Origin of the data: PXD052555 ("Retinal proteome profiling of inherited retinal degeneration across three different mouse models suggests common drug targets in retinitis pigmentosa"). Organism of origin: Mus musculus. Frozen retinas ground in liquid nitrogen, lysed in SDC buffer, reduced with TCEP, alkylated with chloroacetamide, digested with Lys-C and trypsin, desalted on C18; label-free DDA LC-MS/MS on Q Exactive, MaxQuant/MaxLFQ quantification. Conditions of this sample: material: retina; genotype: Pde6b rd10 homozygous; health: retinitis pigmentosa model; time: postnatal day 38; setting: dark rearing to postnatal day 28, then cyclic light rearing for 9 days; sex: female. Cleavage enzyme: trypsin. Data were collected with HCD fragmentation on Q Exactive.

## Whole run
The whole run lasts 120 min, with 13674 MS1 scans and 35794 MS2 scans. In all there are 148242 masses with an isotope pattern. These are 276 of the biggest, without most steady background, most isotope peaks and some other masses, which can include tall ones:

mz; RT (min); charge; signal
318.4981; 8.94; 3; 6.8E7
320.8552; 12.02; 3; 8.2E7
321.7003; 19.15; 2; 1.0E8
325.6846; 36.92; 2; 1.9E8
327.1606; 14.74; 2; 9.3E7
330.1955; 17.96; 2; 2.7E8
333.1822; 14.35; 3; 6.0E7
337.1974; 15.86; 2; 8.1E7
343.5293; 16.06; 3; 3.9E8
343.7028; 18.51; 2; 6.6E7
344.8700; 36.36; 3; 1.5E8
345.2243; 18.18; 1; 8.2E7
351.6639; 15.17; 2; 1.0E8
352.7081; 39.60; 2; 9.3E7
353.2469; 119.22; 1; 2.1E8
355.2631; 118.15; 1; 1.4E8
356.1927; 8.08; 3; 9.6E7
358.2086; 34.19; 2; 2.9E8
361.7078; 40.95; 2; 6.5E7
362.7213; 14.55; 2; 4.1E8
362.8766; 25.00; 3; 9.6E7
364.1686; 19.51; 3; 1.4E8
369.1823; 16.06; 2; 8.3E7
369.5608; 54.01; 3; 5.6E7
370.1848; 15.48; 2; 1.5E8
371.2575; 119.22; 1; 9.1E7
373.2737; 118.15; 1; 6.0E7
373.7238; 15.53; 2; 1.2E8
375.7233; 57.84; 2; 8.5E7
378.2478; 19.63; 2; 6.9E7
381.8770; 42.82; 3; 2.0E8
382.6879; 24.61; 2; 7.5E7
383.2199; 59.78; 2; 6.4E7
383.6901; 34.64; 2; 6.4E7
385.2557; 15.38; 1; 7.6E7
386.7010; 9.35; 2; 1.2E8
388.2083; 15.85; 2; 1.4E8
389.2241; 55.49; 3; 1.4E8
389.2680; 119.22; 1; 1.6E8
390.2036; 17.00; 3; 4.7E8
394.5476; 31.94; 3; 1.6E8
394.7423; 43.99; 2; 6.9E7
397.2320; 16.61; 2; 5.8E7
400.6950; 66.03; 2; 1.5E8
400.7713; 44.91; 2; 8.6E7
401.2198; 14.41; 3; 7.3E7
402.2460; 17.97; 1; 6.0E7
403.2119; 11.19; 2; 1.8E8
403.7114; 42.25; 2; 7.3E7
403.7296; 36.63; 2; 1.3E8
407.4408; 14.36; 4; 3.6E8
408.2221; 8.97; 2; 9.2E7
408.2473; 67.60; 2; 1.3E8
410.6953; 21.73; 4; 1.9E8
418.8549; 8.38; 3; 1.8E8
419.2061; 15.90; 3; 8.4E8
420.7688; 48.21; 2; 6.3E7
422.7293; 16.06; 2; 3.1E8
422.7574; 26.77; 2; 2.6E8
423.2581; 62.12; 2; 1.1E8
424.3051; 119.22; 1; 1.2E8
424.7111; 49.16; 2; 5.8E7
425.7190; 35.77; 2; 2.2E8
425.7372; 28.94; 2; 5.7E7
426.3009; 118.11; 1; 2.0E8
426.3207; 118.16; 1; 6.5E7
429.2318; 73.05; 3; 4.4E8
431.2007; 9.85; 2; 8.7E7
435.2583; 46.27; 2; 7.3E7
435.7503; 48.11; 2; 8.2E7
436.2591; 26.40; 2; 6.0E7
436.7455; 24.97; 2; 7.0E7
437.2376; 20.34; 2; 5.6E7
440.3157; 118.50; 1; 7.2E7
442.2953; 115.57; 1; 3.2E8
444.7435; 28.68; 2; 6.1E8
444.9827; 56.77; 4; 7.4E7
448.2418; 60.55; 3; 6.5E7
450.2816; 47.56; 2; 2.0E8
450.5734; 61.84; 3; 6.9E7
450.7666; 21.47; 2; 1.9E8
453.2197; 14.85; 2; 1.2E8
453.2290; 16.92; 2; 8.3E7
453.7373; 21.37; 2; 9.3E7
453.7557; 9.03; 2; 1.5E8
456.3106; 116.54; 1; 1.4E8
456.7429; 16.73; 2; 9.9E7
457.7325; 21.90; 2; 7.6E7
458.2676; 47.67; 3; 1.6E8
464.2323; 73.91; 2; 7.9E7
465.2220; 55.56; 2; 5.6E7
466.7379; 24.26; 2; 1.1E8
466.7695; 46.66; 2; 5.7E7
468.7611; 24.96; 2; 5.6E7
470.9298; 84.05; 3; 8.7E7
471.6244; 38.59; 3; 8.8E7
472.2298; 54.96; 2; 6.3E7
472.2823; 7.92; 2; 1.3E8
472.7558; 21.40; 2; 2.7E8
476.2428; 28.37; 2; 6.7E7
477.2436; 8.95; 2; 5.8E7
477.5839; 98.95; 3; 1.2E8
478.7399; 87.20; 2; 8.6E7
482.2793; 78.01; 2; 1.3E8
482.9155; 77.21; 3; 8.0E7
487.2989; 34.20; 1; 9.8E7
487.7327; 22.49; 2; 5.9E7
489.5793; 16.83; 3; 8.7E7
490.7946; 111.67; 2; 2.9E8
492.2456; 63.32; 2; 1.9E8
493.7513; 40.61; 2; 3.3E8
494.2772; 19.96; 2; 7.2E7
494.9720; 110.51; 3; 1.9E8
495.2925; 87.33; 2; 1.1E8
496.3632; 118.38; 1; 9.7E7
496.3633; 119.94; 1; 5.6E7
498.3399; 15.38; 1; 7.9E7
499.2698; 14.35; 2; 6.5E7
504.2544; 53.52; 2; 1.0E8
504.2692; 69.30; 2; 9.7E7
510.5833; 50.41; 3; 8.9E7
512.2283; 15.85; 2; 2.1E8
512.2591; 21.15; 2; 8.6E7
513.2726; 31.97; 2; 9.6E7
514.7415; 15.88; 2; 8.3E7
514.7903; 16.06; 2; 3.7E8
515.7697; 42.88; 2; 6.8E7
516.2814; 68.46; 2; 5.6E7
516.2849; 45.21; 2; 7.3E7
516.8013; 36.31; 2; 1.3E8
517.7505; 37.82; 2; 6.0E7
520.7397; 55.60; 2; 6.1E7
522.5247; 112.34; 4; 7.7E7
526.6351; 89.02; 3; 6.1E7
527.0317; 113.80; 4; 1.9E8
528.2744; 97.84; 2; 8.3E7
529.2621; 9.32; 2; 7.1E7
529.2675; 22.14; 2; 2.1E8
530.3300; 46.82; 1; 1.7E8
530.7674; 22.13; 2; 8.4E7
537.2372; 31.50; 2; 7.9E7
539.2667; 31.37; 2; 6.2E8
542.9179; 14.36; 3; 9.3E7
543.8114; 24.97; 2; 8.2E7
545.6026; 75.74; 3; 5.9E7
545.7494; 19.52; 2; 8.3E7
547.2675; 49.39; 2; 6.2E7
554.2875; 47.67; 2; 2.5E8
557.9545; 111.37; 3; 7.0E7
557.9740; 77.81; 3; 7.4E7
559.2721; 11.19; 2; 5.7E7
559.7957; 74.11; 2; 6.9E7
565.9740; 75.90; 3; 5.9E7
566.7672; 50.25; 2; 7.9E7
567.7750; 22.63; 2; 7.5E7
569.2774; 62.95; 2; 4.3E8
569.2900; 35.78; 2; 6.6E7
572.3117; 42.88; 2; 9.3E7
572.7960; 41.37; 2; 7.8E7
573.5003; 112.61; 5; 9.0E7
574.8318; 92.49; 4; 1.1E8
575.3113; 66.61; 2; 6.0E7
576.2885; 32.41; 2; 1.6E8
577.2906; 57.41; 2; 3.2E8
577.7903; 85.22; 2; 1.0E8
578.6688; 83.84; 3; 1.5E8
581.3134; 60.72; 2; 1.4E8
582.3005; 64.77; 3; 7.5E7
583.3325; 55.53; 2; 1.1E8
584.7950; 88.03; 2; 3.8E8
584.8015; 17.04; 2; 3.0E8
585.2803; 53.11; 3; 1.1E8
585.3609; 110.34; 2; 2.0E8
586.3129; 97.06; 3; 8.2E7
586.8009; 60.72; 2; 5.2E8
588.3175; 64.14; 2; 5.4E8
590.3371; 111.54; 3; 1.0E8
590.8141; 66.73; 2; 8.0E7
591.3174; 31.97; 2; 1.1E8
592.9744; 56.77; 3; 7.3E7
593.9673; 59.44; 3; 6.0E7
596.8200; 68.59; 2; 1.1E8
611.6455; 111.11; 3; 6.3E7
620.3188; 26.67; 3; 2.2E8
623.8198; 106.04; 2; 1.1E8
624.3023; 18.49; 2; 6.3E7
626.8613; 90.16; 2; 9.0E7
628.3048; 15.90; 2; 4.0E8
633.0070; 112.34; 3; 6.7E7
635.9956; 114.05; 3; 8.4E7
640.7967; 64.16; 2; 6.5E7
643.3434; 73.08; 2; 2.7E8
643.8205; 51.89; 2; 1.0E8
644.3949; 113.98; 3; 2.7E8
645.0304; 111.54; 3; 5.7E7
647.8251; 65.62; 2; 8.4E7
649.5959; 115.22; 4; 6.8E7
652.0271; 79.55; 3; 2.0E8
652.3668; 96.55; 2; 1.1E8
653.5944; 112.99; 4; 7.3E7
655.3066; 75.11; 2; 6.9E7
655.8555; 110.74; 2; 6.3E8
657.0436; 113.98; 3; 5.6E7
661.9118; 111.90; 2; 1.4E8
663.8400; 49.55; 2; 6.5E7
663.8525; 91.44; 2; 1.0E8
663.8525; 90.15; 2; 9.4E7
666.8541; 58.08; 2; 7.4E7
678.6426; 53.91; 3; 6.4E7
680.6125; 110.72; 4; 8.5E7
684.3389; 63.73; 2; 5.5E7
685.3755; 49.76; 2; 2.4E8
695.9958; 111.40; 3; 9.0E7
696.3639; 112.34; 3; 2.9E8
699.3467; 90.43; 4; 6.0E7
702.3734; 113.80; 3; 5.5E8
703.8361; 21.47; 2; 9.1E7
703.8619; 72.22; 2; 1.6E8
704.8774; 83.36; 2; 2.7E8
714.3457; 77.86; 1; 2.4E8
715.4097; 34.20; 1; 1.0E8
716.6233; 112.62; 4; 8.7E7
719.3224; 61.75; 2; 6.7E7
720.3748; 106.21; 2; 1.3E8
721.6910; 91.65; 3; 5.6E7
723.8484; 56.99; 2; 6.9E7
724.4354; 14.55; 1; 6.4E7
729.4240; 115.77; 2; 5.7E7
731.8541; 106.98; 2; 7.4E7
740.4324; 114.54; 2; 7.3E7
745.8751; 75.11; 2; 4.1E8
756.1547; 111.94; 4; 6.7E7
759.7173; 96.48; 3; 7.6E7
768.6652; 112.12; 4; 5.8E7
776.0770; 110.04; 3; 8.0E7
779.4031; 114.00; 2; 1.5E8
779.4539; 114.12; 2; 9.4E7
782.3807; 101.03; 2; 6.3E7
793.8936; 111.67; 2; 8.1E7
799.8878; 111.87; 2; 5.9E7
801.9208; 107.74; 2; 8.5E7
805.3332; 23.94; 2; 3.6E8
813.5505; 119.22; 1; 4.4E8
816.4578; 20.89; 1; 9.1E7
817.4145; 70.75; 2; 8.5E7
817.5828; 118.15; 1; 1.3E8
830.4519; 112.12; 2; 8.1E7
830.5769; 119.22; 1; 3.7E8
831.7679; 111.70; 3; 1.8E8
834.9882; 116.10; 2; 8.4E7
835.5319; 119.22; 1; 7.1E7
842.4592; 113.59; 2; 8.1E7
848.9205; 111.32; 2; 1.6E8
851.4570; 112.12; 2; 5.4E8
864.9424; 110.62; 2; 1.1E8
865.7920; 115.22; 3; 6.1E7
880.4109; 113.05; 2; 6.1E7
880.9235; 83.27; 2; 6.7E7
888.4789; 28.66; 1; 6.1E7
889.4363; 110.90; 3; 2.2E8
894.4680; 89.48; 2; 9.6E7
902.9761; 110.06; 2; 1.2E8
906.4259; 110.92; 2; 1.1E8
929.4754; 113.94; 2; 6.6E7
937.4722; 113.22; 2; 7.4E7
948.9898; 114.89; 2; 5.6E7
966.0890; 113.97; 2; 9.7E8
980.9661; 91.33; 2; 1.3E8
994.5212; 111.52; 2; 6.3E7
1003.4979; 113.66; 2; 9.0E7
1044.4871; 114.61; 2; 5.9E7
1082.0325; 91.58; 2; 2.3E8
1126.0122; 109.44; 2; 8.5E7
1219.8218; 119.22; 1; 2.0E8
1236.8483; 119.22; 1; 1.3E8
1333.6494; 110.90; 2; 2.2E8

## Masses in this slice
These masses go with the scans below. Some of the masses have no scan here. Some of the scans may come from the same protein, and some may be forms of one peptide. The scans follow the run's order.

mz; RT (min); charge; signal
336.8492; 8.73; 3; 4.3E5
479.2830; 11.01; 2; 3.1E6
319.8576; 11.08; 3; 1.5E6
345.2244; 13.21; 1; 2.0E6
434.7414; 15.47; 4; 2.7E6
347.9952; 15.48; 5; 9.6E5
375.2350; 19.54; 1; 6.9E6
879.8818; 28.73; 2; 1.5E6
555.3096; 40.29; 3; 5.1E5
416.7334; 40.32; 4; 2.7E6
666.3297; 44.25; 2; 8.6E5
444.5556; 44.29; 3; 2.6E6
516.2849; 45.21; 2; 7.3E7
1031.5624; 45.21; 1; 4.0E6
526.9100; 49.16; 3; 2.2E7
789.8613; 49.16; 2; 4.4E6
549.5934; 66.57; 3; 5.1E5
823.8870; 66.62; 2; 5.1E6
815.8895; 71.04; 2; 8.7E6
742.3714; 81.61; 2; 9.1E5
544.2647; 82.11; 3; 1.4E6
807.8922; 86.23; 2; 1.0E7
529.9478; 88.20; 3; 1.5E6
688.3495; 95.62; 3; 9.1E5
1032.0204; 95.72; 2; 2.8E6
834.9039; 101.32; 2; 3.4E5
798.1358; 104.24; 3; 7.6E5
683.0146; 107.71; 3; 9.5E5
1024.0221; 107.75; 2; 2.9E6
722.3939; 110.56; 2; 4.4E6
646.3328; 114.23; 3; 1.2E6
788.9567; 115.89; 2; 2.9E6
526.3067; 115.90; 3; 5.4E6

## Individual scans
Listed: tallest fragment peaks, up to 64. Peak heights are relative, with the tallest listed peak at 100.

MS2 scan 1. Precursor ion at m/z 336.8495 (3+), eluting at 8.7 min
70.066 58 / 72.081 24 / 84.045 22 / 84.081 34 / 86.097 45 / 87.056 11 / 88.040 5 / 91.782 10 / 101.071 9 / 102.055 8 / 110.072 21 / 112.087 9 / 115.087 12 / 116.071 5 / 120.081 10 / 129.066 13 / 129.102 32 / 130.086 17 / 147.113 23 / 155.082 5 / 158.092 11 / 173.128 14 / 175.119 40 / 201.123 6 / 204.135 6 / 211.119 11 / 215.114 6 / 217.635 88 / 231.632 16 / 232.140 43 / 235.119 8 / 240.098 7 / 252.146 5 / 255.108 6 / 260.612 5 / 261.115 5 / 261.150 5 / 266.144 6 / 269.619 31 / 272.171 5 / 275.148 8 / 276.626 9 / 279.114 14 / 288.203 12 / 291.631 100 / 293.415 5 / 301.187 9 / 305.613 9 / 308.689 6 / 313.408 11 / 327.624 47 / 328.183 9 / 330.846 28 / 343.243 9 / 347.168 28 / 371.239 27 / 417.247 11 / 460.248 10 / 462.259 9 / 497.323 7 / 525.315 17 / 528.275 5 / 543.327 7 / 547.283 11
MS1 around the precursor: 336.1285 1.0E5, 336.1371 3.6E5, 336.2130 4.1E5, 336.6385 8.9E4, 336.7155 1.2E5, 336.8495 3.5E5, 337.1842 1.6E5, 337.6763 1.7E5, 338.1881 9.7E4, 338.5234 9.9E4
Peptide call: ARPHSIDGR, 99%
From: Heterogeneous nuclear ribonucleoproteins A2/B1 (Hnrnpa2b1, O88569)
Matched peaks:
- imm P, 70.066
- imm L/I, 86.097
- imm D, 88.040
- imm H, 110.072
- imm R-NH3, 112.087
- y1-NH3, 158.092
- y1, 175.119
- b2-NH3, 211.119
- y2-NH3, 215.114
- b4 2+, 231.632
- y2, 232.140
- b5-H2O 2+, 266.144
- b5 2+, 275.148
- parent-H2O 3+, 330.846
- y3, 347.168
- y4, 460.248
- b4, 462.259
- y5, 547.283

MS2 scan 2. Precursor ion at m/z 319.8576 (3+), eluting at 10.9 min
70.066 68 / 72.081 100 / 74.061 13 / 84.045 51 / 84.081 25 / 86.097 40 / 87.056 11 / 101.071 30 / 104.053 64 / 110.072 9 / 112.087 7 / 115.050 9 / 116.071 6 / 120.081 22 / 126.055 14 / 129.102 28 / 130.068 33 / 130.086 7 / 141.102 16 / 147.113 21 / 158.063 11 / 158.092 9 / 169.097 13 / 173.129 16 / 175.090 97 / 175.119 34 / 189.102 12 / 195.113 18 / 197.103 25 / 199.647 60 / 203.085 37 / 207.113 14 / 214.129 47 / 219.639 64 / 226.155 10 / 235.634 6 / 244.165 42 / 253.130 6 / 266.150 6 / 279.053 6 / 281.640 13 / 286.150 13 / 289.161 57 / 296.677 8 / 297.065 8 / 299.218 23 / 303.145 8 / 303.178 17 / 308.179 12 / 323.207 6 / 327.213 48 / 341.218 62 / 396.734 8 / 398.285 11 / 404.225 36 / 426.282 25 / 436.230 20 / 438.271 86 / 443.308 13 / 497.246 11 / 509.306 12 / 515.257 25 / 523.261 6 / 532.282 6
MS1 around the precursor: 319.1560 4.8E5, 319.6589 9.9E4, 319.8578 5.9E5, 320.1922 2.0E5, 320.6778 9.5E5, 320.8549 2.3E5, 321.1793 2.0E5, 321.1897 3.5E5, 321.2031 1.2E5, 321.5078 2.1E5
Peptide call: GRLVQTQR, 99%
From: V-type proton ATPase subunit E 1 (Atp6v1e1, P50518) (or a close relative)
Matched peaks:
- imm V, 72.081
- imm T, 74.061
- imm Q-NH3, 84.045
- imm L/I, 86.097
- imm Q, 101.071
- imm R-NH3, 112.087
- y1-NH3, 158.092
- y1, 175.119
- b2-NH3, 197.103
- b2, 214.129
- y2-NH3, 286.150
- a3, 299.218
- y2, 303.178
- b3, 327.213
- int LVQ, 341.218
- a4, 398.285
- y3, 404.225
- b4, 426.282
- y4-NH3, 515.257
- y4, 532.282

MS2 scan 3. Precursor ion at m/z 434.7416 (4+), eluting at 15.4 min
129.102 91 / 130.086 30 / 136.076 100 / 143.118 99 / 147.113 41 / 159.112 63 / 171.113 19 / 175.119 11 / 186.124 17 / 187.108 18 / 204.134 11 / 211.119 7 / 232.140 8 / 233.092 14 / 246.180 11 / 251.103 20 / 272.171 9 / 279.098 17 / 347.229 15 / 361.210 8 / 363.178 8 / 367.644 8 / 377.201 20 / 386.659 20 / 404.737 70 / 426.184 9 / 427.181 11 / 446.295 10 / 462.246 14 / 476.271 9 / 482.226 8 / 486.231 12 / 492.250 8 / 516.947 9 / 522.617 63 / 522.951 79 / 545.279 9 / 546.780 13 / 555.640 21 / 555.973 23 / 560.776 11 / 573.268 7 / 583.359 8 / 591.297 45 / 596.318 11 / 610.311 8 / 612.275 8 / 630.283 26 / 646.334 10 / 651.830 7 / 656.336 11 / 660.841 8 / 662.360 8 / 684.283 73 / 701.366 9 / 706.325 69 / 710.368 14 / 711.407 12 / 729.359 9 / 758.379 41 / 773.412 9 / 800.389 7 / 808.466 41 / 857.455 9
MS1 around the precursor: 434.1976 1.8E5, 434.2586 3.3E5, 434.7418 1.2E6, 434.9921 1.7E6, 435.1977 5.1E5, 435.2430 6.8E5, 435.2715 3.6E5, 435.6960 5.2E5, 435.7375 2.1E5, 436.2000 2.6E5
Peptide call: AVAREESGKPGAHVTVK, 99%
From: Heterogeneous nuclear ribonucleoproteins A2/B1 (Hnrnpa2b1, O88569)
Matched peaks:
- y1-H2O, 129.102
- y1-NH3, 130.086
- a2, 143.118
- y1, 147.113
- b2, 171.113
- y2, 246.180
- y3, 347.229
- b7-H2O 2+, 363.178
- y8 2+, 404.737
- y4, 446.295
- int PGAHV, 462.246
- int AREE, 486.231
- y15 3+, 522.617
- y15 3+ iso1, 522.951
- y16 3+, 555.640
- y16 3+ iso1, 555.973
- y5, 583.359
- b6, 656.336
- b8, 800.389
- y8, 808.466
Probably mixed in: YDDVTEK/2 at m/z 435.20, with b2 279.098, y3 377.201, y4 476.271, y5 591.297, y6 706.325

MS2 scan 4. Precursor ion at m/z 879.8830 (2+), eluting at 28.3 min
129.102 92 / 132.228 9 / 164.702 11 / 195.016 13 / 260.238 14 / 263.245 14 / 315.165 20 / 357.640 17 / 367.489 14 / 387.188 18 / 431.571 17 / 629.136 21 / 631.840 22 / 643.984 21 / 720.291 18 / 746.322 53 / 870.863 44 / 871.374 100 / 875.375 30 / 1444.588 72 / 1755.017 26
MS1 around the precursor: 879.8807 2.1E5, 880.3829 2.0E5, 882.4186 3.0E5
Peptide call: EGKPEDEVEPEDEEK, 60%; alternatively none of these, 40%
From: Transcription elongation factor A protein-like 3 (Tceal3, Q8R0A5), if the peptide is right
Matched peaks:
- y1-H2O, 129.102
- b3, 315.165
- y3-H2O, 387.188
- y6, 746.322
- parent-H2O 2+, 870.863
- parent-NH3 2+, 871.374
- y7, 875.375
- y12, 1444.588

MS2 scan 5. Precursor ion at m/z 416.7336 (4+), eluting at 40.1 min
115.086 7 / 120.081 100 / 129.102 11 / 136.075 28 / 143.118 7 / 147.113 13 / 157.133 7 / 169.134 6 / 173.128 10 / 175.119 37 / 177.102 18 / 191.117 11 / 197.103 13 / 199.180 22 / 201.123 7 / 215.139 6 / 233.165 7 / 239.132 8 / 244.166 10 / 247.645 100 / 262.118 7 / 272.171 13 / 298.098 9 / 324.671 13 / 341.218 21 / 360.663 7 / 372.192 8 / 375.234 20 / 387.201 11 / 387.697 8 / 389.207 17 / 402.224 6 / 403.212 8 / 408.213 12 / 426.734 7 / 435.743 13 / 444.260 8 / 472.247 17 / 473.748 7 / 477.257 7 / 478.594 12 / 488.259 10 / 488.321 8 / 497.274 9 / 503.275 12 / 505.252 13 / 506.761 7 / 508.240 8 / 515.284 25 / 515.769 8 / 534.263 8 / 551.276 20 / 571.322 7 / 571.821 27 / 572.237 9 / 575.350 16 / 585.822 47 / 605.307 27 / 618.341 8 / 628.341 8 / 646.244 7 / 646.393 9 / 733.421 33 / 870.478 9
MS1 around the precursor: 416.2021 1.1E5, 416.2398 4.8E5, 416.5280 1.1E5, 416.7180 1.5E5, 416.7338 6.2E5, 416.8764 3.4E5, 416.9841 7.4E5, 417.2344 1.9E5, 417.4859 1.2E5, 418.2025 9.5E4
Peptide call: GRQYLLRPGEYRR, 90%
From: Gamma-crystallin B (Crygb, P04344) (or a close relative)
Matched peaks:
- imm Y, 136.075
- y1, 175.119
- b2-NH3, 197.103
- y3-NH3 2+, 239.132
- y3 2+, 247.645
- y6 2+, 389.207
- b7 2+, 444.260
- y3-NH3, 477.257
- b12 3+, 497.274
- b4, 505.252
- y8-NH3 2+, 515.284
- y9-NH3 2+, 571.821
- b10 2+, 585.822
- y4-H2O, 605.307
- b5, 618.341
Probably mixed in: FAC[Carbamidomethyl]HSASLTVR/3 at m/z 416.88, with y3 375.234, y4 488.321, y5 575.350, y7 733.421, y8 870.478

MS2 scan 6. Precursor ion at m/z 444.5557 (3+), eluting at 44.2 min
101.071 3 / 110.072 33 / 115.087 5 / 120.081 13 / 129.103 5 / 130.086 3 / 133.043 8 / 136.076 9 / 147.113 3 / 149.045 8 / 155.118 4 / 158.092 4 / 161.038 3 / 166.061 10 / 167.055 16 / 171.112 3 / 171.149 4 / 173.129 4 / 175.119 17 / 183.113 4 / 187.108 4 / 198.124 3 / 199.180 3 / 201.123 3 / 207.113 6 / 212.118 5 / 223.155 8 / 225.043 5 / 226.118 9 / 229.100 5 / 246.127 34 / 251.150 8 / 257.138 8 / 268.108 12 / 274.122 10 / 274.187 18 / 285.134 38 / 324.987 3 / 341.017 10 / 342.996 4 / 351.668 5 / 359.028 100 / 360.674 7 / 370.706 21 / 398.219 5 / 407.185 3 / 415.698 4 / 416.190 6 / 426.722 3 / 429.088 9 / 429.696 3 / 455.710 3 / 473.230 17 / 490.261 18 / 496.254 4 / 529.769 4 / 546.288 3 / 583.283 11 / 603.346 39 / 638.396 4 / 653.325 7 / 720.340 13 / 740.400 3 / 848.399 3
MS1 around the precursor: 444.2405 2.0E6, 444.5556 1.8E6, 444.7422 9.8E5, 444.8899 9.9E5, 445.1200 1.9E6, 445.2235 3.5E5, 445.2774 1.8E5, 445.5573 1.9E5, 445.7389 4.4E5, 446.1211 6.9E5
Peptide call: C[Carbamidomethyl]LIPQHSGTYR, 99%
From: Gamma-crystallin B (Crygb, P04344)
Matched peaks:
- imm Q, 101.071
- imm H, 110.072
- a1, 133.043
- imm Y, 136.076
- y1-NH3, 158.092
- y1, 175.119
- a2, 246.127
- b2, 274.122
- y6-H2O 2+, 351.668
- y6 2+, 360.674
- y7-H2O 2+, 415.698
- y7-NH3 2+, 416.190
- y8 2+, 473.230
- y4, 496.254
- y9 2+, 529.769
- y5, 583.283
- y6, 720.340
- y7, 848.399

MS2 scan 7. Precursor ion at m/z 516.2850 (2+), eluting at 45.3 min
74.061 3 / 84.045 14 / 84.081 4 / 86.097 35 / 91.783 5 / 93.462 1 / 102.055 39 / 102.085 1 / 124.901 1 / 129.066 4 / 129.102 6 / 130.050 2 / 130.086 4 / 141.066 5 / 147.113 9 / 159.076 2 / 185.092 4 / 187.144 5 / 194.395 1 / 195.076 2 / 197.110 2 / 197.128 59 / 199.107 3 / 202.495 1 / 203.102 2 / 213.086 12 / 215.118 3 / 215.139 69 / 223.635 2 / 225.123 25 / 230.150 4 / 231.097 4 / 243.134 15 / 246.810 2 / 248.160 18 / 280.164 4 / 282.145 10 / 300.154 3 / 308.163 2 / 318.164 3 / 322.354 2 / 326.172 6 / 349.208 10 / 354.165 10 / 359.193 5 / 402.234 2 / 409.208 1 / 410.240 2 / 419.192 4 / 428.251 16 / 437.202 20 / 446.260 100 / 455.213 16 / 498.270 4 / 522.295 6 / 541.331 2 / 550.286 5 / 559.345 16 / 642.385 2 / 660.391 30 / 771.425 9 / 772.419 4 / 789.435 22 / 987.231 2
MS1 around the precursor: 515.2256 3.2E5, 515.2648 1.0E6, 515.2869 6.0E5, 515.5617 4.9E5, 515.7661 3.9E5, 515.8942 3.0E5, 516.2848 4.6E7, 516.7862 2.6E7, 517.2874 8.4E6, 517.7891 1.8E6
Peptide call: ELETLPTTK, 99%
From: Beta-A3/A1 crystallin protein (Cryba1, Q9QXC6)
Matched peaks:
- imm T, 74.061
- imm E-H2O, 84.045
- imm K-NH3, 84.081
- imm L/I, 86.097
- a1, 102.055
- y1-H2O, 129.102
- y1-NH3, 130.086
- y1, 147.113
- int TT-H2O, 185.092
- int PT, 199.107
- int TT, 203.102
- int ET-H2O, 213.086
- a2, 215.139
- y4 2+, 223.635
- b2-H2O, 225.123
- y2-H2O, 230.150
- int ET, 231.097
- b2, 243.134
- y2, 248.160
- int PTT-H2O, 282.145
- int PTT, 300.154
- y3, 349.208
- b3-H2O, 354.165
- y4-H2O, 428.251
- y4, 446.260
- b4-H2O, 455.213
- y5-H2O, 541.331
- y5, 559.345
- y6-H2O, 642.385
- y6, 660.391
- y7-H2O, 771.425
- y7, 789.435

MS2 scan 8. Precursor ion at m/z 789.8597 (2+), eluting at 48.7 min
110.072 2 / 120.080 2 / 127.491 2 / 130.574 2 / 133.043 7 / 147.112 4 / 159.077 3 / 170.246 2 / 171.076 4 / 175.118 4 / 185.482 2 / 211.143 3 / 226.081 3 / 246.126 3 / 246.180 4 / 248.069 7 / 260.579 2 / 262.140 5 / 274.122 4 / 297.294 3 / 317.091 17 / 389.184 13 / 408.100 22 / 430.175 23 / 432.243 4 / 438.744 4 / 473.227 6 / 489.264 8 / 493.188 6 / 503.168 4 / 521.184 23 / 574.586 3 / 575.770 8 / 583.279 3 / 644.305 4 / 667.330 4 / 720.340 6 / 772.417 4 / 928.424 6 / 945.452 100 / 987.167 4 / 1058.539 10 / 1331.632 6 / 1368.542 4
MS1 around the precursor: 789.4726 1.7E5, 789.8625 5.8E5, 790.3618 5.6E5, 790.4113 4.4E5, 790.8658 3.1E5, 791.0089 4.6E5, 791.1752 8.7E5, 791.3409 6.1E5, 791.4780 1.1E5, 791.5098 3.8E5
Against scan 6, the neutral mass is about 247.06 Da heavier. Recurring here: that scan's y1, y5, y6 and y8 2+. Moved by the same mass: that scan's b2 to 521.184 (b4 here).
Peptide call: SC[Carbamidomethyl]C[Carbamidomethyl]LIPQHSGTYR, 99%
From: Gamma-crystallin B (Crygb, P04344)
Matched peaks:
- imm H, 110.072
- imm C(cam), 133.043
- int GT, 159.077
- y1, 175.118
- int IP, 211.143
- int C[Carbamidomethyl]L-CO, 246.126
- b2, 248.069
- int C[Carbamidomethyl]L, 274.122
- b3, 408.100
- y8 2+, 473.227
- a4, 493.188
- b4-H2O, 503.168
- b4, 521.184
- y5, 583.279
- y6, 720.340
- y8-NH3, 928.424
- y8, 945.452
- y9, 1058.539
- y11, 1331.632

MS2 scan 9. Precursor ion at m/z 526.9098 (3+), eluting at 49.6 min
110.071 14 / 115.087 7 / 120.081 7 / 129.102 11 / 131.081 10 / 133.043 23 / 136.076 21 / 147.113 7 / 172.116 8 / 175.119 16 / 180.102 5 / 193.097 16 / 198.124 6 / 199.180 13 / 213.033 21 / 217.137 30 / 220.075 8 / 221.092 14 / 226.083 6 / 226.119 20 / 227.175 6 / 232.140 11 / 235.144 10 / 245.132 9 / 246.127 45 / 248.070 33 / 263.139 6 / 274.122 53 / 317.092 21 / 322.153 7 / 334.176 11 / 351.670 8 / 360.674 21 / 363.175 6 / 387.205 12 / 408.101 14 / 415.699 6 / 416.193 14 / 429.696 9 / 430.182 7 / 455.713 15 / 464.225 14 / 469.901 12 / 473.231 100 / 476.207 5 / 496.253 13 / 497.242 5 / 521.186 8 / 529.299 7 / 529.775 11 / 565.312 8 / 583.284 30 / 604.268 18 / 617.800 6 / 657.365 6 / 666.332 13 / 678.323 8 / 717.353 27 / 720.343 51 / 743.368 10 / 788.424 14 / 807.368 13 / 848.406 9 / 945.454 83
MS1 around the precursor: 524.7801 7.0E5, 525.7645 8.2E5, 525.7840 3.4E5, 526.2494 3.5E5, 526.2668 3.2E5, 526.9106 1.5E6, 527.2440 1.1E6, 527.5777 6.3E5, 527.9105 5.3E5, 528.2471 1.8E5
The same neutral mass as scan 8, in a different charge state. Recurring here: that scan's b2, b3, b4, y1, y5, y6, y8 and y8 2+.
Peptide call: SC[Carbamidomethyl]C[Carbamidomethyl]LIPQHSGTYR, 99%
From: Gamma-crystallin B (Crygb, P04344)
Matched peaks:
- imm H, 110.071
- imm C(cam), 133.043
- imm Y, 136.076
- y1, 175.119
- int PQ-CO, 198.124
- int LI-CO, 199.180
- a2, 220.075
- int PQ, 226.119
- int LI, 227.175
- int C[Carbamidomethyl]L-CO, 246.127
- b2, 248.070
- int C[Carbamidomethyl]L, 274.122
- y6-H2O 2+, 351.670
- y6 2+, 360.674
- int PQH, 363.175
- int C[Carbamidomethyl]LI, 387.205
- b3, 408.101
- y7-H2O 2+, 415.699
- y7-NH3 2+, 416.193
- y8-H2O 2+, 464.225
- y8 2+, 473.231
- y4, 496.253
- b4, 521.186
- y9 2+, 529.775
- y5, 583.284
- y11 2+, 666.332
- y6, 720.343
- y7, 848.406
- y8, 945.454

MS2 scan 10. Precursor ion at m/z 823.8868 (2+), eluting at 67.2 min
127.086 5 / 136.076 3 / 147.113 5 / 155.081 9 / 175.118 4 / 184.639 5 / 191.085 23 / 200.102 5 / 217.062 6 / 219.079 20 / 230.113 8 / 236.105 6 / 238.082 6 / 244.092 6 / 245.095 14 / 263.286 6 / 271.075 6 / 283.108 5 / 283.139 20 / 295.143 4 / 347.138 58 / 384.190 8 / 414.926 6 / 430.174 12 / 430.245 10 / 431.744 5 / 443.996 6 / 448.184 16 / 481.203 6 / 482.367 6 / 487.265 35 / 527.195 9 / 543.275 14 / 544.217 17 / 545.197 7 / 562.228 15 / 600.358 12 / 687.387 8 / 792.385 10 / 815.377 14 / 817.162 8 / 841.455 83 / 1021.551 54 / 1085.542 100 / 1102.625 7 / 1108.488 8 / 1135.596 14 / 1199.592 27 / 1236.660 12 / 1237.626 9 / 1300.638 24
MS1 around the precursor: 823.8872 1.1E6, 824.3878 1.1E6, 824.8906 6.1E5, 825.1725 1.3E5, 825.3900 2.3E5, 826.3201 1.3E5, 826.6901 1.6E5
Peptide call: M[Oxidation]AQTNPM[Oxidation]PGSLGPWK, 99%
From: Beta-A3/A1 crystallin protein (Cryba1, Q9QXC6)
Matched peaks:
- y1, 147.113
- b2-CH4SO, 155.081
- a2, 191.085
- int AQ, 200.102
- b2, 219.079
- int QT, 230.113
- int PM[Oxidation], 245.095
- b3-CH4SO, 283.139
- b3, 347.138
- b4-CH4SO, 384.190
- b4-H2O, 430.174
- y3, 430.245
- b4, 448.184
- y4, 487.265
- y10 2+, 543.275
- b5-H2O, 544.217
- b5-NH3, 545.197
- b5, 562.228
- y6, 687.387
- parent-NH3 2+, 815.377
- y8, 841.455
- y10-CH4SO, 1021.551
- y10, 1085.542
- y11, 1199.592
- y12, 1300.638

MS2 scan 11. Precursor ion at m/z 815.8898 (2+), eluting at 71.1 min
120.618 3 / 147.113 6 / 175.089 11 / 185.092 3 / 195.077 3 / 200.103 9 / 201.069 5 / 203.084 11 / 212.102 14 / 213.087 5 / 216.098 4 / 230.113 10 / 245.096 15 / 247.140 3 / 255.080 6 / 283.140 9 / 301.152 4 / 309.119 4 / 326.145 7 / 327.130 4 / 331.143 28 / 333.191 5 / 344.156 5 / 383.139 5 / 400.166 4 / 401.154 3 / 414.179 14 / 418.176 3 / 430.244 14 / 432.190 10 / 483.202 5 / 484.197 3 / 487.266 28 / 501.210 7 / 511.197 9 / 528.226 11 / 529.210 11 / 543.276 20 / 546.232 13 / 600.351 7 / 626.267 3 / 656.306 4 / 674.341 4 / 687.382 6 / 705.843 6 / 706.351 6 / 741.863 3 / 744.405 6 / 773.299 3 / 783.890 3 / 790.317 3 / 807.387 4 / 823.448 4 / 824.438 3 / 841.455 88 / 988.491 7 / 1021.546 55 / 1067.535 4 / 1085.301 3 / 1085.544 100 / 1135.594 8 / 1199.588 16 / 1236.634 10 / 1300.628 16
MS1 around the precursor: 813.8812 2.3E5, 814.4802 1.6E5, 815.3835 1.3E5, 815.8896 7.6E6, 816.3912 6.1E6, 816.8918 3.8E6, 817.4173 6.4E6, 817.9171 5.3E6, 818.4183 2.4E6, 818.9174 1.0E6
Relative to scan 10, the neutral mass is about 15.99 Da lighter. The peaks in common include scan 10's y3, y4, y6, y8, y10, y10 2+, y11 and y12. Moved by the same mass: that scan's b2 to 203.084, b3 to 331.143, b4 to 432.190, b5 to 546.232.
Peptide call: MAQTNPM[Oxidation]PGSLGPWK, 99%
From: Beta-A3/A1 crystallin protein (Cryba1, Q9QXC6)
Matched peaks:
- y1, 147.113
- a2, 175.089
- int AQ, 200.103
- b2, 203.084
- int NP, 212.102
- int TN, 216.098
- int QT, 230.113
- int PM[Oxidation], 245.096
- int AQT-H2O, 283.140
- int AQT, 301.152
- int QTN-H2O, 326.145
- b3, 331.143
- y2, 333.191
- int QTN, 344.156
- b4-H2O, 414.179
- y3, 430.244
- b4, 432.190
- y4, 487.266
- b5-H2O, 528.226
- b5-NH3, 529.210
- y10 2+, 543.276
- b5, 546.232
- y5, 600.351
- y6, 687.382
- y13-H2O 2+, 705.843
- y13-H2O 2+ iso1, 706.351
- y7, 744.405
- b7-NH3, 773.299
- parent-CH4SO 2+, 783.890
- b7, 790.317
- y8-H2O, 823.448
- y8, 841.455
- y9, 988.491
- y10-CH4SO, 1021.546
- y10-H2O, 1067.535
- y10, 1085.544
- y11-CH4SO, 1135.594
- y11, 1199.588
- y12-CH4SO, 1236.634
- y12, 1300.628

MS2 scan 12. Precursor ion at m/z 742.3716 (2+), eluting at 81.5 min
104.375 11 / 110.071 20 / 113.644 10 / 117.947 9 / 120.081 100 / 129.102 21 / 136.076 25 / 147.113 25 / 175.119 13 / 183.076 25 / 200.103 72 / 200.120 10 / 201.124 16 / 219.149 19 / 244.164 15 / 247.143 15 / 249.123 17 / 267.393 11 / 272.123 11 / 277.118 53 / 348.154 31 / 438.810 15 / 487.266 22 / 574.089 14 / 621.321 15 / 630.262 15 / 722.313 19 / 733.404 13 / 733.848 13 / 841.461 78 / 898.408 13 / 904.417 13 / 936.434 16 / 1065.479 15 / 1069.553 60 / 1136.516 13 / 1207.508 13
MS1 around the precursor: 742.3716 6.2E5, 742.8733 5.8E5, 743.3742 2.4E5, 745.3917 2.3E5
Compared with scan 11, the neutral mass is about 147.04 Da lighter. Recurring here: scan 11's y1, y4 and y8.
Peptide call: AQTNPMPGSLGPWK, 90%
From: Beta-A3/A1 crystallin protein (Cryba1, Q9QXC6)
Matched peaks:
- y1-H2O, 129.102
- y1, 147.113
- b2-NH3, 183.076
- b2, 200.103
- y4, 487.266
- y8, 841.461
- y10, 1069.553

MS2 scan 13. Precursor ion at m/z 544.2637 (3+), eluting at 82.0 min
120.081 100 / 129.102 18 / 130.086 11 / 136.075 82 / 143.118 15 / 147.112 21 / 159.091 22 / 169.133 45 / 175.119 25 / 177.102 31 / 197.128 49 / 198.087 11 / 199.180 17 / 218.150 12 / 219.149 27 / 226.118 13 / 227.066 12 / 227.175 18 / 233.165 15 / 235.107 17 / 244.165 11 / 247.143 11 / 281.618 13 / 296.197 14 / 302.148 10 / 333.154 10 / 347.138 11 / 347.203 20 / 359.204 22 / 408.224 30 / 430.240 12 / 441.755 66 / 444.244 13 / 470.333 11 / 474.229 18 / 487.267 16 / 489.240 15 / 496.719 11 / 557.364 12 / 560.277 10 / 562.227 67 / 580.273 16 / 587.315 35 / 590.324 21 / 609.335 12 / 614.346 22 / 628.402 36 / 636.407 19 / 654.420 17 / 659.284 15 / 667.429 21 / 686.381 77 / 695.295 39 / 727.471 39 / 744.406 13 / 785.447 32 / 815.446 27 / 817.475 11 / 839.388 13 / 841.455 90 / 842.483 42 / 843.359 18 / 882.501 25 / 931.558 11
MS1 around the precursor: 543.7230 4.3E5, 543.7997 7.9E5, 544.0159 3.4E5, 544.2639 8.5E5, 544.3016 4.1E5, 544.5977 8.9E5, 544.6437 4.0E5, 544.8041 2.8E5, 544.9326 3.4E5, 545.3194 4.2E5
The same neutral mass as scan 11, at another charge, but 11 min later. A modification may sit on another residue here, which would move the fragments between the two sites. The peaks in common include that scan's y1, y3, y4, y7 and y8.
Peptide call: M[Oxidation]AQTNPMPGSLGPWK, 98%
From: Beta-A3/A1 crystallin protein (Cryba1, Q9QXC6)
Matched peaks:
- y1-H2O, 129.102
- y1-NH3, 130.086
- y1, 147.112
- imm W, 159.091
- b3, 347.138
- y3, 430.240
- y4, 487.267
- b5, 562.227
- b6, 659.284
- y7, 744.406
- y8, 841.455

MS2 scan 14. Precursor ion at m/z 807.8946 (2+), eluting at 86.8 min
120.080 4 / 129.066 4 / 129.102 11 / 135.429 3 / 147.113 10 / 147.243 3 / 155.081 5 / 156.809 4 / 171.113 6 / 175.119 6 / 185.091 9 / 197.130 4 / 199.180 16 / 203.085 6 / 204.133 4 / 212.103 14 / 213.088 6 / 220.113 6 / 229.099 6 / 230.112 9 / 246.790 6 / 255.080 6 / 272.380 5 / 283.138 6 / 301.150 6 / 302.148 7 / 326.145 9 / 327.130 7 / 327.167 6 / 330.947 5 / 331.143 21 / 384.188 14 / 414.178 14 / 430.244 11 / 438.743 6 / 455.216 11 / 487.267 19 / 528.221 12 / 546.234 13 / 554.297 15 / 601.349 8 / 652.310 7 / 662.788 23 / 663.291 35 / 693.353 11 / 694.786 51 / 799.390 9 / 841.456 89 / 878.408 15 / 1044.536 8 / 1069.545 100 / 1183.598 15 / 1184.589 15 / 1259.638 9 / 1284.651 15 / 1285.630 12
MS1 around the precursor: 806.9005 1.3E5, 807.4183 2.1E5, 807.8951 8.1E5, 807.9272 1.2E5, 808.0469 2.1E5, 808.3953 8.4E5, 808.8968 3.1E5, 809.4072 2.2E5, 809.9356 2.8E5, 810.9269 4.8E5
Compared with scan 11, the neutral mass is about 15.99 Da lighter. Shared peaks include scan 11's b2, b3, b5, y1, y3, y4 and y8. Shifted by that mass: that scan's y10 to 1069.545, y11 to 1183.598, y12 to 1284.651.
Peptide call: MAQTNPMPGSLGPWK, 99%
From: Beta-A3/A1 crystallin protein (Cryba1, Q9QXC6)
Matched peaks:
- y1-H2O, 129.102
- y1, 147.113
- int PG, 155.081
- int LG, 171.113
- b2, 203.085
- int NP, 212.103
- int PM, 229.099
- int QT, 230.112
- int AQT-H2O, 283.138
- int AQT, 301.150
- b3, 331.143
- b4-H2O, 414.178
- y3, 430.244
- y4, 487.267
- b5-H2O, 528.221
- b5, 546.234
- y8, 841.456
- y10, 1069.545
- y11, 1183.598
- y12, 1284.651

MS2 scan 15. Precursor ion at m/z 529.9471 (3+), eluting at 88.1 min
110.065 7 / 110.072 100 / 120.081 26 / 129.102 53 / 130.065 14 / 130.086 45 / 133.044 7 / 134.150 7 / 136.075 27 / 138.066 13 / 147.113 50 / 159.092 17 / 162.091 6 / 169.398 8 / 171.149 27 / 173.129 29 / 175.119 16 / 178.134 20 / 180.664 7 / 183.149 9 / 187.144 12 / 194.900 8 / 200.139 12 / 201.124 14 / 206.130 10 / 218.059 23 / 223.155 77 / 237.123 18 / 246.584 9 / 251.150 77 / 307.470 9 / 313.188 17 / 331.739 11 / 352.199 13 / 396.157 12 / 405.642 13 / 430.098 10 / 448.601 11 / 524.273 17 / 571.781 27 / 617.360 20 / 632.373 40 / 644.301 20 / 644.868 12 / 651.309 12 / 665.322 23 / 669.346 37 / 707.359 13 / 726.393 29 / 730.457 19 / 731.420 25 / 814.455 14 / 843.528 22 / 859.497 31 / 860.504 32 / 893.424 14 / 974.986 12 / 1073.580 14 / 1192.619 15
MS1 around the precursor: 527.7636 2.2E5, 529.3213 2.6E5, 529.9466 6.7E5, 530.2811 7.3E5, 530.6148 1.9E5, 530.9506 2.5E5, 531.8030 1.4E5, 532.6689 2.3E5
Peptide call: HLTYENVERWLK, 99%
From: Ras-related protein Rab-11B (Rab11b, P46638) (or a close relative)
Matched peaks:
- imm H, 110.072
- y1-H2O, 129.102
- y1-NH3, 130.086
- imm Y, 136.075
- y1, 147.113
- imm W, 159.092
- a2, 223.155
- b2, 251.150
- b3, 352.199
- parent-NH3 3+, 524.273
- b9 2+, 571.781
- b5, 644.301
- y10 2+, 669.346
- y5, 731.420
- y8, 1073.580

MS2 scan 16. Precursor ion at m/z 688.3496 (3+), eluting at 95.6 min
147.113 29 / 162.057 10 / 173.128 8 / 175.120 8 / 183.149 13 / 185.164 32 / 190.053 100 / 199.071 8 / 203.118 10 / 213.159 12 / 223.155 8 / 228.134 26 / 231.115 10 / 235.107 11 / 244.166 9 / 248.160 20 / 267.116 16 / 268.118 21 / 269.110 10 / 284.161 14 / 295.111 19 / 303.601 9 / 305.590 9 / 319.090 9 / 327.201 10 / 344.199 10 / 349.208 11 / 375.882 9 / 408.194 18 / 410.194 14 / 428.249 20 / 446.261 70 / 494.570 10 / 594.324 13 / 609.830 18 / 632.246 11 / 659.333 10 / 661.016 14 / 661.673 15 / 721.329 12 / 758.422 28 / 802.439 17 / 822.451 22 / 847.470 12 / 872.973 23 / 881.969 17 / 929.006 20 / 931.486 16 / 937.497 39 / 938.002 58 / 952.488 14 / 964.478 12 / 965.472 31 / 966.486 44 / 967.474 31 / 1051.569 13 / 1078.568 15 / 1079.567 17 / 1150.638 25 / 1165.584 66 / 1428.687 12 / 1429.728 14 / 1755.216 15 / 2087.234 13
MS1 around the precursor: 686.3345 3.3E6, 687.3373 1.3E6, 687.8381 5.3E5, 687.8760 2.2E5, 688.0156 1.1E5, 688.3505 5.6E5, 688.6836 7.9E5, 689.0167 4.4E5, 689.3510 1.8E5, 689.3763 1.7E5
Relative to scan 7, this peptide measures about 1031.47 Da heavier. Recurring here: that scan's y1, y2, y3 and y4.
Peptide call: [Acetyl]-M[Oxidation]ETQTVQRELETLPTTK, 99%
From: Beta-A3/A1 crystallin protein (Cryba1, Q9QXC6)
Matched peaks:
- y1, 147.113
- a1, 162.057
- b1, 190.053
- y2, 248.160
- y3, 349.208
- y4-H2O, 428.249
- y4, 446.261
- y13 2+, 758.422
- y14 2+, 822.451
- y15 2+, 872.973
- y16 2+, 937.497
- y16 2+ iso1, 938.002

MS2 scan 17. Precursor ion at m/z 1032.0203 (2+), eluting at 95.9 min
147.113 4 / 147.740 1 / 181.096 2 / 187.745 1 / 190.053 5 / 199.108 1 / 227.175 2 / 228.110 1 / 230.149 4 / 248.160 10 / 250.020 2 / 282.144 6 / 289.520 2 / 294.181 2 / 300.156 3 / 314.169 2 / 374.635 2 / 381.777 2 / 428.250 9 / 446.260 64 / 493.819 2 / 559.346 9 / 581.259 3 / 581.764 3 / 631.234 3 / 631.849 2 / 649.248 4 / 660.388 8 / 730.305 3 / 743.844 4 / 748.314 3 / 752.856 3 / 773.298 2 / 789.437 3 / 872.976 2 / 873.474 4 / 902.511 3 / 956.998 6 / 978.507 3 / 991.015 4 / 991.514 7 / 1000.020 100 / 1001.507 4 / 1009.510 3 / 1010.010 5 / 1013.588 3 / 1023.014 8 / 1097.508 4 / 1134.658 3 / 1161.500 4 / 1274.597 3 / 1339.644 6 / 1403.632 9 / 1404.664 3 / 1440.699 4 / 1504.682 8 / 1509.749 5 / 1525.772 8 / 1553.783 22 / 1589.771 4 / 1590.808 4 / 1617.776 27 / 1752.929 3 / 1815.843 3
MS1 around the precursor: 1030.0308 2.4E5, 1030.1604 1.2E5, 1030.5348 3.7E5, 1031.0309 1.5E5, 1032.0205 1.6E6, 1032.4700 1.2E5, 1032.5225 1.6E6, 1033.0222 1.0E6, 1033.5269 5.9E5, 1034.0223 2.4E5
Same neutral mass as scan 16, at another charge and at about the same time. Shared peaks include scan 16's b1, y1, y2, y4 and y15 2+.
Peptide call: [Acetyl]-M[Oxidation]ETQTVQRELETLPTTK, 99%
From: Beta-A3/A1 crystallin protein (Cryba1, Q9QXC6)
Matched peaks:
- y1, 147.113
- int PT-H2O, 181.096
- b1, 190.053
- int PT, 199.108
- y2-H2O, 230.149
- y2, 248.160
- int PTT-H2O, 282.144
- int PTT, 300.156
- y4-H2O, 428.250
- y4, 446.260
- y5, 559.346
- b9 2+, 581.259
- b9 2+ iso1, 581.764
- b5-H2O, 631.234
- b5, 649.248
- y6, 660.388
- b6-H2O, 730.305
- b12-H2O 2+, 743.844
- b6, 748.314
- b12 2+, 752.856
- y7, 789.437
- y15 2+, 872.976
- y15 2+ iso1, 873.474
- y8, 902.511
- parent-CH4SO 2+, 1000.020
- parent-H2O 2+, 1023.014
- b9, 1161.500
- b10, 1274.597
- b11-CH4SO, 1339.644
- b11, 1403.632
- b12-CH4SO, 1440.699
- b12, 1504.682
- b13-CH4SO, 1553.783
- a13, 1589.771
- b13, 1617.776
- b15, 1815.843

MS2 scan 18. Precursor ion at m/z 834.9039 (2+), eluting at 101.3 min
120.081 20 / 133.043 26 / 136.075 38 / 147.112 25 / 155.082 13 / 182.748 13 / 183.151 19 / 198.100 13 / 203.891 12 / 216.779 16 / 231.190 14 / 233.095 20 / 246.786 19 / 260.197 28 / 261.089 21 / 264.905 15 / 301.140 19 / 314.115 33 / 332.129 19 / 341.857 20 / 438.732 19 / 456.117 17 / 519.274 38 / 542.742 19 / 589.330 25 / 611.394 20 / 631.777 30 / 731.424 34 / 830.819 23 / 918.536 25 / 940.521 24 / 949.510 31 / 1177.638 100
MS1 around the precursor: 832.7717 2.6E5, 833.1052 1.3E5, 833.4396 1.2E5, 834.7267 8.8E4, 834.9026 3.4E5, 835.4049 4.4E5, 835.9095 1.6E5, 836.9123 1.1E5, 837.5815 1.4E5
Peptide call: EMAC[Carbamidomethyl]PYSVLVSGDIK, 99%
From: Protein FAM98B (Fam98b, Q80VD1)
Matched peaks:
- imm C(cam), 133.043
- imm Y, 136.075
- y1, 147.112
- a2, 233.095
- y2, 260.197
- b2, 261.089
- b3-H2O, 314.115
- b3, 332.129
- y5, 519.274
- y11 2+, 589.330
- y7, 731.424
- y11, 1177.638

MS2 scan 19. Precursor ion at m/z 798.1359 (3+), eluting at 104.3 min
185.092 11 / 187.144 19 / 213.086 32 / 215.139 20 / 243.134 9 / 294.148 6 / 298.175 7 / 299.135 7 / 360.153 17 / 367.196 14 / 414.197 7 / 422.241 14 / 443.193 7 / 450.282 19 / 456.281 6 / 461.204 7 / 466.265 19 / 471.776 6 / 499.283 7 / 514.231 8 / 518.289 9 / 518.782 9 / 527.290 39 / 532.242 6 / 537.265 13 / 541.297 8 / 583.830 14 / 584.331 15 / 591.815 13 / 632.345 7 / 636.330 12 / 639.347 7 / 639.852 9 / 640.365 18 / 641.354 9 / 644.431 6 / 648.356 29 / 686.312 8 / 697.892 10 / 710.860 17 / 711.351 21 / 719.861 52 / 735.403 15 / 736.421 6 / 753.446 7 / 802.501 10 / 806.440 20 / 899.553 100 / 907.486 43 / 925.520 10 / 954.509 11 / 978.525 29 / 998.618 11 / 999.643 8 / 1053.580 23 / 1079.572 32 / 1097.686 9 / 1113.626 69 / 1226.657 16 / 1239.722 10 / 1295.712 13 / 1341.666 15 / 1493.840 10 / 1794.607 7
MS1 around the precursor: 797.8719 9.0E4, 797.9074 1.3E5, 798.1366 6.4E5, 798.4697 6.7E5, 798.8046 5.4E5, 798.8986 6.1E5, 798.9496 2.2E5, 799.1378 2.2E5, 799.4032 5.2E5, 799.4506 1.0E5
Peptide call: LTIQNRQAQIEVVPSASALIIK, 99%
From: Large ribosomal subunit protein uL11 (Rpl12, P35979)
Matched peaks:
- y3 2+, 187.144
- b2, 215.139
- int PSASA, 414.197
- y9 2+, 450.282
- b4, 456.281
- b9-H2O 2+, 518.289
- b9-NH3 2+, 518.782
- b9 2+, 527.290
- b10 2+, 583.830
- b10 2+ iso1, 584.331
- b11-H2O 2+, 639.347
- b11-H2O 2+ iso1, 639.852
- y6, 644.431
- b11 2+, 648.356
- b12 2+, 697.892
- y8, 802.501
- y9, 899.553
- b8, 925.520
- y10, 998.618
- b9, 1053.580
- y11, 1097.686
- b11, 1295.712
- b13, 1493.840
Probably mixed in: SAPDFTATAVVDGAFK/2 at m/z 798.90, with y4 422.241, y5 537.265, y6 636.330, y7 735.403, y8 806.440, y9 907.486, y10 978.525, y11 1079.572, y13 1341.666

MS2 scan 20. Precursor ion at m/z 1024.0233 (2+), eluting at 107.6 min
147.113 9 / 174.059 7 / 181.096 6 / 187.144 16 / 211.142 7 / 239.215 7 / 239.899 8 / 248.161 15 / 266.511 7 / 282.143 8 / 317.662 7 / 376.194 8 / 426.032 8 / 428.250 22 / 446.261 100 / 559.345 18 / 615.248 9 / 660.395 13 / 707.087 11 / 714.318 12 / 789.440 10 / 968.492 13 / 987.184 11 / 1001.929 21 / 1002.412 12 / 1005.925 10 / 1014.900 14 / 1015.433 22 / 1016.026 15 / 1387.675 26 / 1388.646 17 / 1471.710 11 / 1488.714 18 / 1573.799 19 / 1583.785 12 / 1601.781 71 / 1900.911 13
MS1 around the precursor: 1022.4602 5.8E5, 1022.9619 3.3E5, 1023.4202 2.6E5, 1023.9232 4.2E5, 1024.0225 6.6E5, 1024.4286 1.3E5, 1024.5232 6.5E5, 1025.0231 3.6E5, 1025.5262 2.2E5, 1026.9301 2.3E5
Compared with scan 17, the neutral mass is about 15.99 Da lighter. The peaks in common include that scan's y1, y2, y4, y5, y6 and y7. Moved by the same mass: scan 17's b1 to 174.059, b12 to 1488.714, b13 to 1601.781.
Peptide call: [Acetyl]-METQTVQRELETLPTTK, 90%
From: Beta-A3/A1 crystallin protein (Cryba1, Q9QXC6)
Matched peaks:
- y1, 147.113
- b1, 174.059
- y2, 248.161
- y4-H2O, 428.250
- y4, 446.261
- y5, 559.345
- b5-H2O, 615.248
- y6, 660.395
- b6-H2O, 714.318
- y7, 789.440
- b11, 1387.675
- b12, 1488.714
- a13, 1573.799
- b13-H2O, 1583.785
- b13, 1601.781
- b16, 1900.911

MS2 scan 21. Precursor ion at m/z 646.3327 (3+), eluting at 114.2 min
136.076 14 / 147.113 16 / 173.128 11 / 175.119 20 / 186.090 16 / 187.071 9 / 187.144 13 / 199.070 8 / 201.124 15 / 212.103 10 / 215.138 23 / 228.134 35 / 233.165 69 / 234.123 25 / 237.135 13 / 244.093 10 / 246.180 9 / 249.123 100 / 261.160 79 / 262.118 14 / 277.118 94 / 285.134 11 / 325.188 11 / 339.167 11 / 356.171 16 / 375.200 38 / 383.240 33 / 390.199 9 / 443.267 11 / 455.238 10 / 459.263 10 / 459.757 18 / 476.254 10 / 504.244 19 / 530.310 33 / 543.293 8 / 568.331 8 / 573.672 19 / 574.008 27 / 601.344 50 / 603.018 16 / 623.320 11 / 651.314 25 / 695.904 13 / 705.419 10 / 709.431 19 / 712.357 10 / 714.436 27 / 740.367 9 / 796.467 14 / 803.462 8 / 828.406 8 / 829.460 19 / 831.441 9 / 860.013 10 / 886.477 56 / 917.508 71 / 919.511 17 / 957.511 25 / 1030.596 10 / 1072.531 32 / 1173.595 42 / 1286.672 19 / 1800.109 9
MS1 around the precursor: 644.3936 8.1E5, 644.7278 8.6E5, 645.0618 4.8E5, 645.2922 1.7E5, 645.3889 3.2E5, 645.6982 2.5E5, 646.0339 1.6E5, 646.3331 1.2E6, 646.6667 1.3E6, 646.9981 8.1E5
Peptide call: FEINFLTDAGDIAFHVK, 99%
From: Grifin (Grifin, Q9D1U0)
Matched peaks:
- y1, 147.113
- int DA, 187.071
- int LT-CO, 187.144
- int LT, 215.138
- int IN, 228.134
- int FL-CO, 233.165
- int NF-CO, 234.123
- int HV, 237.135
- int DAG, 244.093
- y2, 246.180
- a2, 249.123
- int FL, 261.160
- int NF, 262.118
- b2, 277.118
- int FH, 285.134
- int AFH, 356.171
- int INF, 375.200
- y3, 383.240
- b3, 390.199
- int AFHV, 455.238
- b4, 504.244
- y4, 530.310
- y5, 601.344
- a5, 623.320
- b5, 651.314
- y6, 714.436
- y7, 829.460
- y8, 886.477
- y9, 957.511
- y10, 1072.531
- y11, 1173.595
- y12, 1286.672

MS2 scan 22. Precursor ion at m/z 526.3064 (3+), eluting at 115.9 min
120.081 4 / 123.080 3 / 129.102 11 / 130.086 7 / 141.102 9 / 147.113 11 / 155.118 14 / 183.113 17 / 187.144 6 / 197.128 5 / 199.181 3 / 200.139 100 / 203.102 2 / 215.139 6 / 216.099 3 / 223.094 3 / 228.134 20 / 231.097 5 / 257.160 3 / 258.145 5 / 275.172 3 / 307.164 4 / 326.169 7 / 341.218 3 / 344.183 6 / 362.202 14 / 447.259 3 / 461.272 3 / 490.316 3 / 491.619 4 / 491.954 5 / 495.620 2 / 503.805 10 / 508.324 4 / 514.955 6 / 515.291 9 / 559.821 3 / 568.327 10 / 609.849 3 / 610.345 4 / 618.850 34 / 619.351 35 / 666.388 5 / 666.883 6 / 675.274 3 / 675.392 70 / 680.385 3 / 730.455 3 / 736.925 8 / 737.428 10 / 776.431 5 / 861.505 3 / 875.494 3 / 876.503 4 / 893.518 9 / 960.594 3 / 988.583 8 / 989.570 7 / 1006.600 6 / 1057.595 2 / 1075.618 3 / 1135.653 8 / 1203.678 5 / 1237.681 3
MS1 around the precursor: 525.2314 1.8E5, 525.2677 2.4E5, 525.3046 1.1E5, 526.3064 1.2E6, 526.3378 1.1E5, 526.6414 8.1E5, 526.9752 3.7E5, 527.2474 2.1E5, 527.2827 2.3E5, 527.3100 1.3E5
Peptide call: NILTEIYRIVSQK, 99%
From: Ras-related protein Rab-11B (Rab11b, P46638)
Matched peaks:
- y1-H2O, 129.102
- y1-NH3, 130.086
- y1, 147.113
- int LT-CO, 187.144
- int LT-H2O, 197.128
- a2, 200.139
- int TE-CO, 203.102
- int LT, 215.139
- int SQ, 216.099
- b2, 228.134
- int TE, 231.097
- y2-H2O, 257.160
- y2-NH3, 258.145
- y2, 275.172
- int LTE-H2O, 326.169
- b3, 341.218
- int LTE, 344.183
- y3, 362.202
- y7 2+, 447.259
- y4, 461.272
- y8 2+, 503.805
- y9 2+, 568.327
- y10-H2O 2+, 609.849
- y10 2+, 618.850
- y10 2+ iso1, 619.351
- y11-NH3 2+, 666.883
- y11 2+, 675.392
- y6, 730.455
- y7, 893.518
- y8-NH3, 989.570
- y8, 1006.600
- y9, 1135.653

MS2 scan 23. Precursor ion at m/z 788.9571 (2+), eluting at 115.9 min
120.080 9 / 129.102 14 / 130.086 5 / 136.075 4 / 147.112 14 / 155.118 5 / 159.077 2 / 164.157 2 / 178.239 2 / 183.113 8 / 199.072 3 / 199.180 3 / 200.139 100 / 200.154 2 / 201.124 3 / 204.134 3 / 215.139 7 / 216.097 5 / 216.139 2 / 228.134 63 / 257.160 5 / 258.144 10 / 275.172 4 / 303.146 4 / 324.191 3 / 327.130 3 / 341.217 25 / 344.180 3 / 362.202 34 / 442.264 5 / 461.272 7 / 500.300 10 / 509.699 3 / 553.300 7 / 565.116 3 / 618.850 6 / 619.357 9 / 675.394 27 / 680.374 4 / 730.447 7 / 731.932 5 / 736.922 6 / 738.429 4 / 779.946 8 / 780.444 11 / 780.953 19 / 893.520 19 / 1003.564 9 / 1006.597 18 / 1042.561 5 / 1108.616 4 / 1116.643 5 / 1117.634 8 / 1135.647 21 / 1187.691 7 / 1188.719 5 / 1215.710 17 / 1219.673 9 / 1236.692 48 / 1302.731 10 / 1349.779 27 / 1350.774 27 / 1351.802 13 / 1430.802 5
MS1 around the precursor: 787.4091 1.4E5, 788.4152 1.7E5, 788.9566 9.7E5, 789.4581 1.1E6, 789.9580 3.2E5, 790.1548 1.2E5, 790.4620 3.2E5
Same neutral mass as scan 22, in a different charge state and at about the same time. Recurring here: that scan's y3, y4, y6, y7, y8, y9, y10 2+ and y11 2+.
Peptide call: NILTEIYRIVSQK, 99%
From: Ras-related protein Rab-11B (Rab11b, P46638)
Matched peaks:
- y1-H2O, 129.102
- y1-NH3, 130.086
- imm Y, 136.075
- y1, 147.112
- a2, 200.139
- int LT, 215.139
- int SQ, 216.097
- b2, 228.134
- y2-H2O, 257.160
- y2-NH3, 258.144
- y2, 275.172
- b3-NH3, 324.191
- b3, 341.217
- int LTE, 344.180
- y3, 362.202
- b4, 442.264
- y4, 461.272
- b5-H2O, 553.300
- y10 2+, 618.850
- y11 2+, 675.394
- y6, 730.447
- y12 2+, 731.932
- parent-H2O 2+, 779.946
- parent-NH3 2+, 780.444
- parent-NH3 2+ iso1, 780.953
- y7, 893.520
- b8, 1003.564
- y8, 1006.597
- b9, 1116.643
- y9-H2O, 1117.634
- y9, 1135.647
- b10, 1215.710
- y10-NH3, 1219.673
- y10, 1236.692
- b11, 1302.731
- y11, 1349.779
- y11 iso1, 1350.774
- b12, 1430.802

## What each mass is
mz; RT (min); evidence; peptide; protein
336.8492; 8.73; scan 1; ARPHSIDGR; Hnrnpa2b1
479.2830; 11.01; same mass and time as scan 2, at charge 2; GRLVQTQR; Atp6v1e1 (or a close relative)
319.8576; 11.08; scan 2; GRLVQTQR; Atp6v1e1 (or a close relative)
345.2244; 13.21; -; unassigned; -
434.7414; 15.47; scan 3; AVAREESGKPGAHVTVK; Hnrnpa2b1
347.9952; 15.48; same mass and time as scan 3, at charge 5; AVAREESGKPGAHVTVK; Hnrnpa2b1
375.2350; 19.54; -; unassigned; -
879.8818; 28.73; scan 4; EGKPEDEVEPEDEEK (uncertain); Tceal3, if the peptide is right
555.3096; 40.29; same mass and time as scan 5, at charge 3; GRQYLLRPGEYRR; Crygb (or a close relative)
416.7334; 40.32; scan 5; GRQYLLRPGEYRR; Crygb (or a close relative)
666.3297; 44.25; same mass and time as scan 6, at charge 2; C[Carbamidomethyl]LIPQHSGTYR; Crygb
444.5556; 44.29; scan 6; C[Carbamidomethyl]LIPQHSGTYR; Crygb
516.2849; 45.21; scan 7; ELETLPTTK; Cryba1
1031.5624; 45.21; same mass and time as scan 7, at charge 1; ELETLPTTK; Cryba1
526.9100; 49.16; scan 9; SC[Carbamidomethyl]C[Carbamidomethyl]LIPQHSGTYR; Crygb
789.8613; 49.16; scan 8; SC[Carbamidomethyl]C[Carbamidomethyl]LIPQHSGTYR; Crygb
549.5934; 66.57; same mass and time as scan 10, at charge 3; M[Oxidation]AQTNPM[Oxidation]PGSLGPWK; Cryba1
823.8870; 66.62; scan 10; M[Oxidation]AQTNPM[Oxidation]PGSLGPWK; Cryba1
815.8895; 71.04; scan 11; MAQTNPM[Oxidation]PGSLGPWK; Cryba1
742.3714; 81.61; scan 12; AQTNPMPGSLGPWK; Cryba1
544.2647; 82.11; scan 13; M[Oxidation]AQTNPMPGSLGPWK; Cryba1
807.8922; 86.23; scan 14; MAQTNPMPGSLGPWK; Cryba1
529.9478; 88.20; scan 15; HLTYENVERWLK; Rab11b (or a close relative)
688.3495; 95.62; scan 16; [Acetyl]-M[Oxidation]ETQTVQRELETLPTTK; Cryba1
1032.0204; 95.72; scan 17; [Acetyl]-M[Oxidation]ETQTVQRELETLPTTK; Cryba1
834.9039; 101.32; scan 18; EMAC[Carbamidomethyl]PYSVLVSGDIK; Fam98b
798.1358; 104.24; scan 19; LTIQNRQAQIEVVPSASALIIK; Rpl12
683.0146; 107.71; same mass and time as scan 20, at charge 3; [Acetyl]-METQTVQRELETLPTTK; Cryba1
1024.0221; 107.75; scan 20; [Acetyl]-METQTVQRELETLPTTK; Cryba1
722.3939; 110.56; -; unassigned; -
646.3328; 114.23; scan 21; FEINFLTDAGDIAFHVK; Grifin
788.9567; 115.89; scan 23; NILTEIYRIVSQK; Rab11b
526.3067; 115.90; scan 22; NILTEIYRIVSQK; Rab11b

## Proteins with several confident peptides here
- Scans 1 and 3: 2 peptides of Heterogeneous nuclear ribonucleoproteins A2/B1 (Hnrnpa2b1, O88569). These scans cover residues 81-89 and 96-112 of its 353 residues.
- Scans 5, 6, 8 and 9: 3 peptides of Gamma-crystallin B (Crygb, P04344). These scans cover residues 78-90 and 142-154 of its 175 residues. 1 of the peptides could also come from a close relative.
- Scans 7, 10, 11, 12, 13, 14, 16, 17 and 20: 4 peptides of Beta-A3/A1 crystallin protein (Cryba1, Q9QXC6). These scans cover residues 1-32 of its 215 residues.
- Scans 15, 22 and 23: 2 peptides of Ras-related protein Rab-11B (Rab11b, P46638). These scans cover residues 96-107 and 167-179 of its 218 residues. 1 of the peptides could also come from a close relative.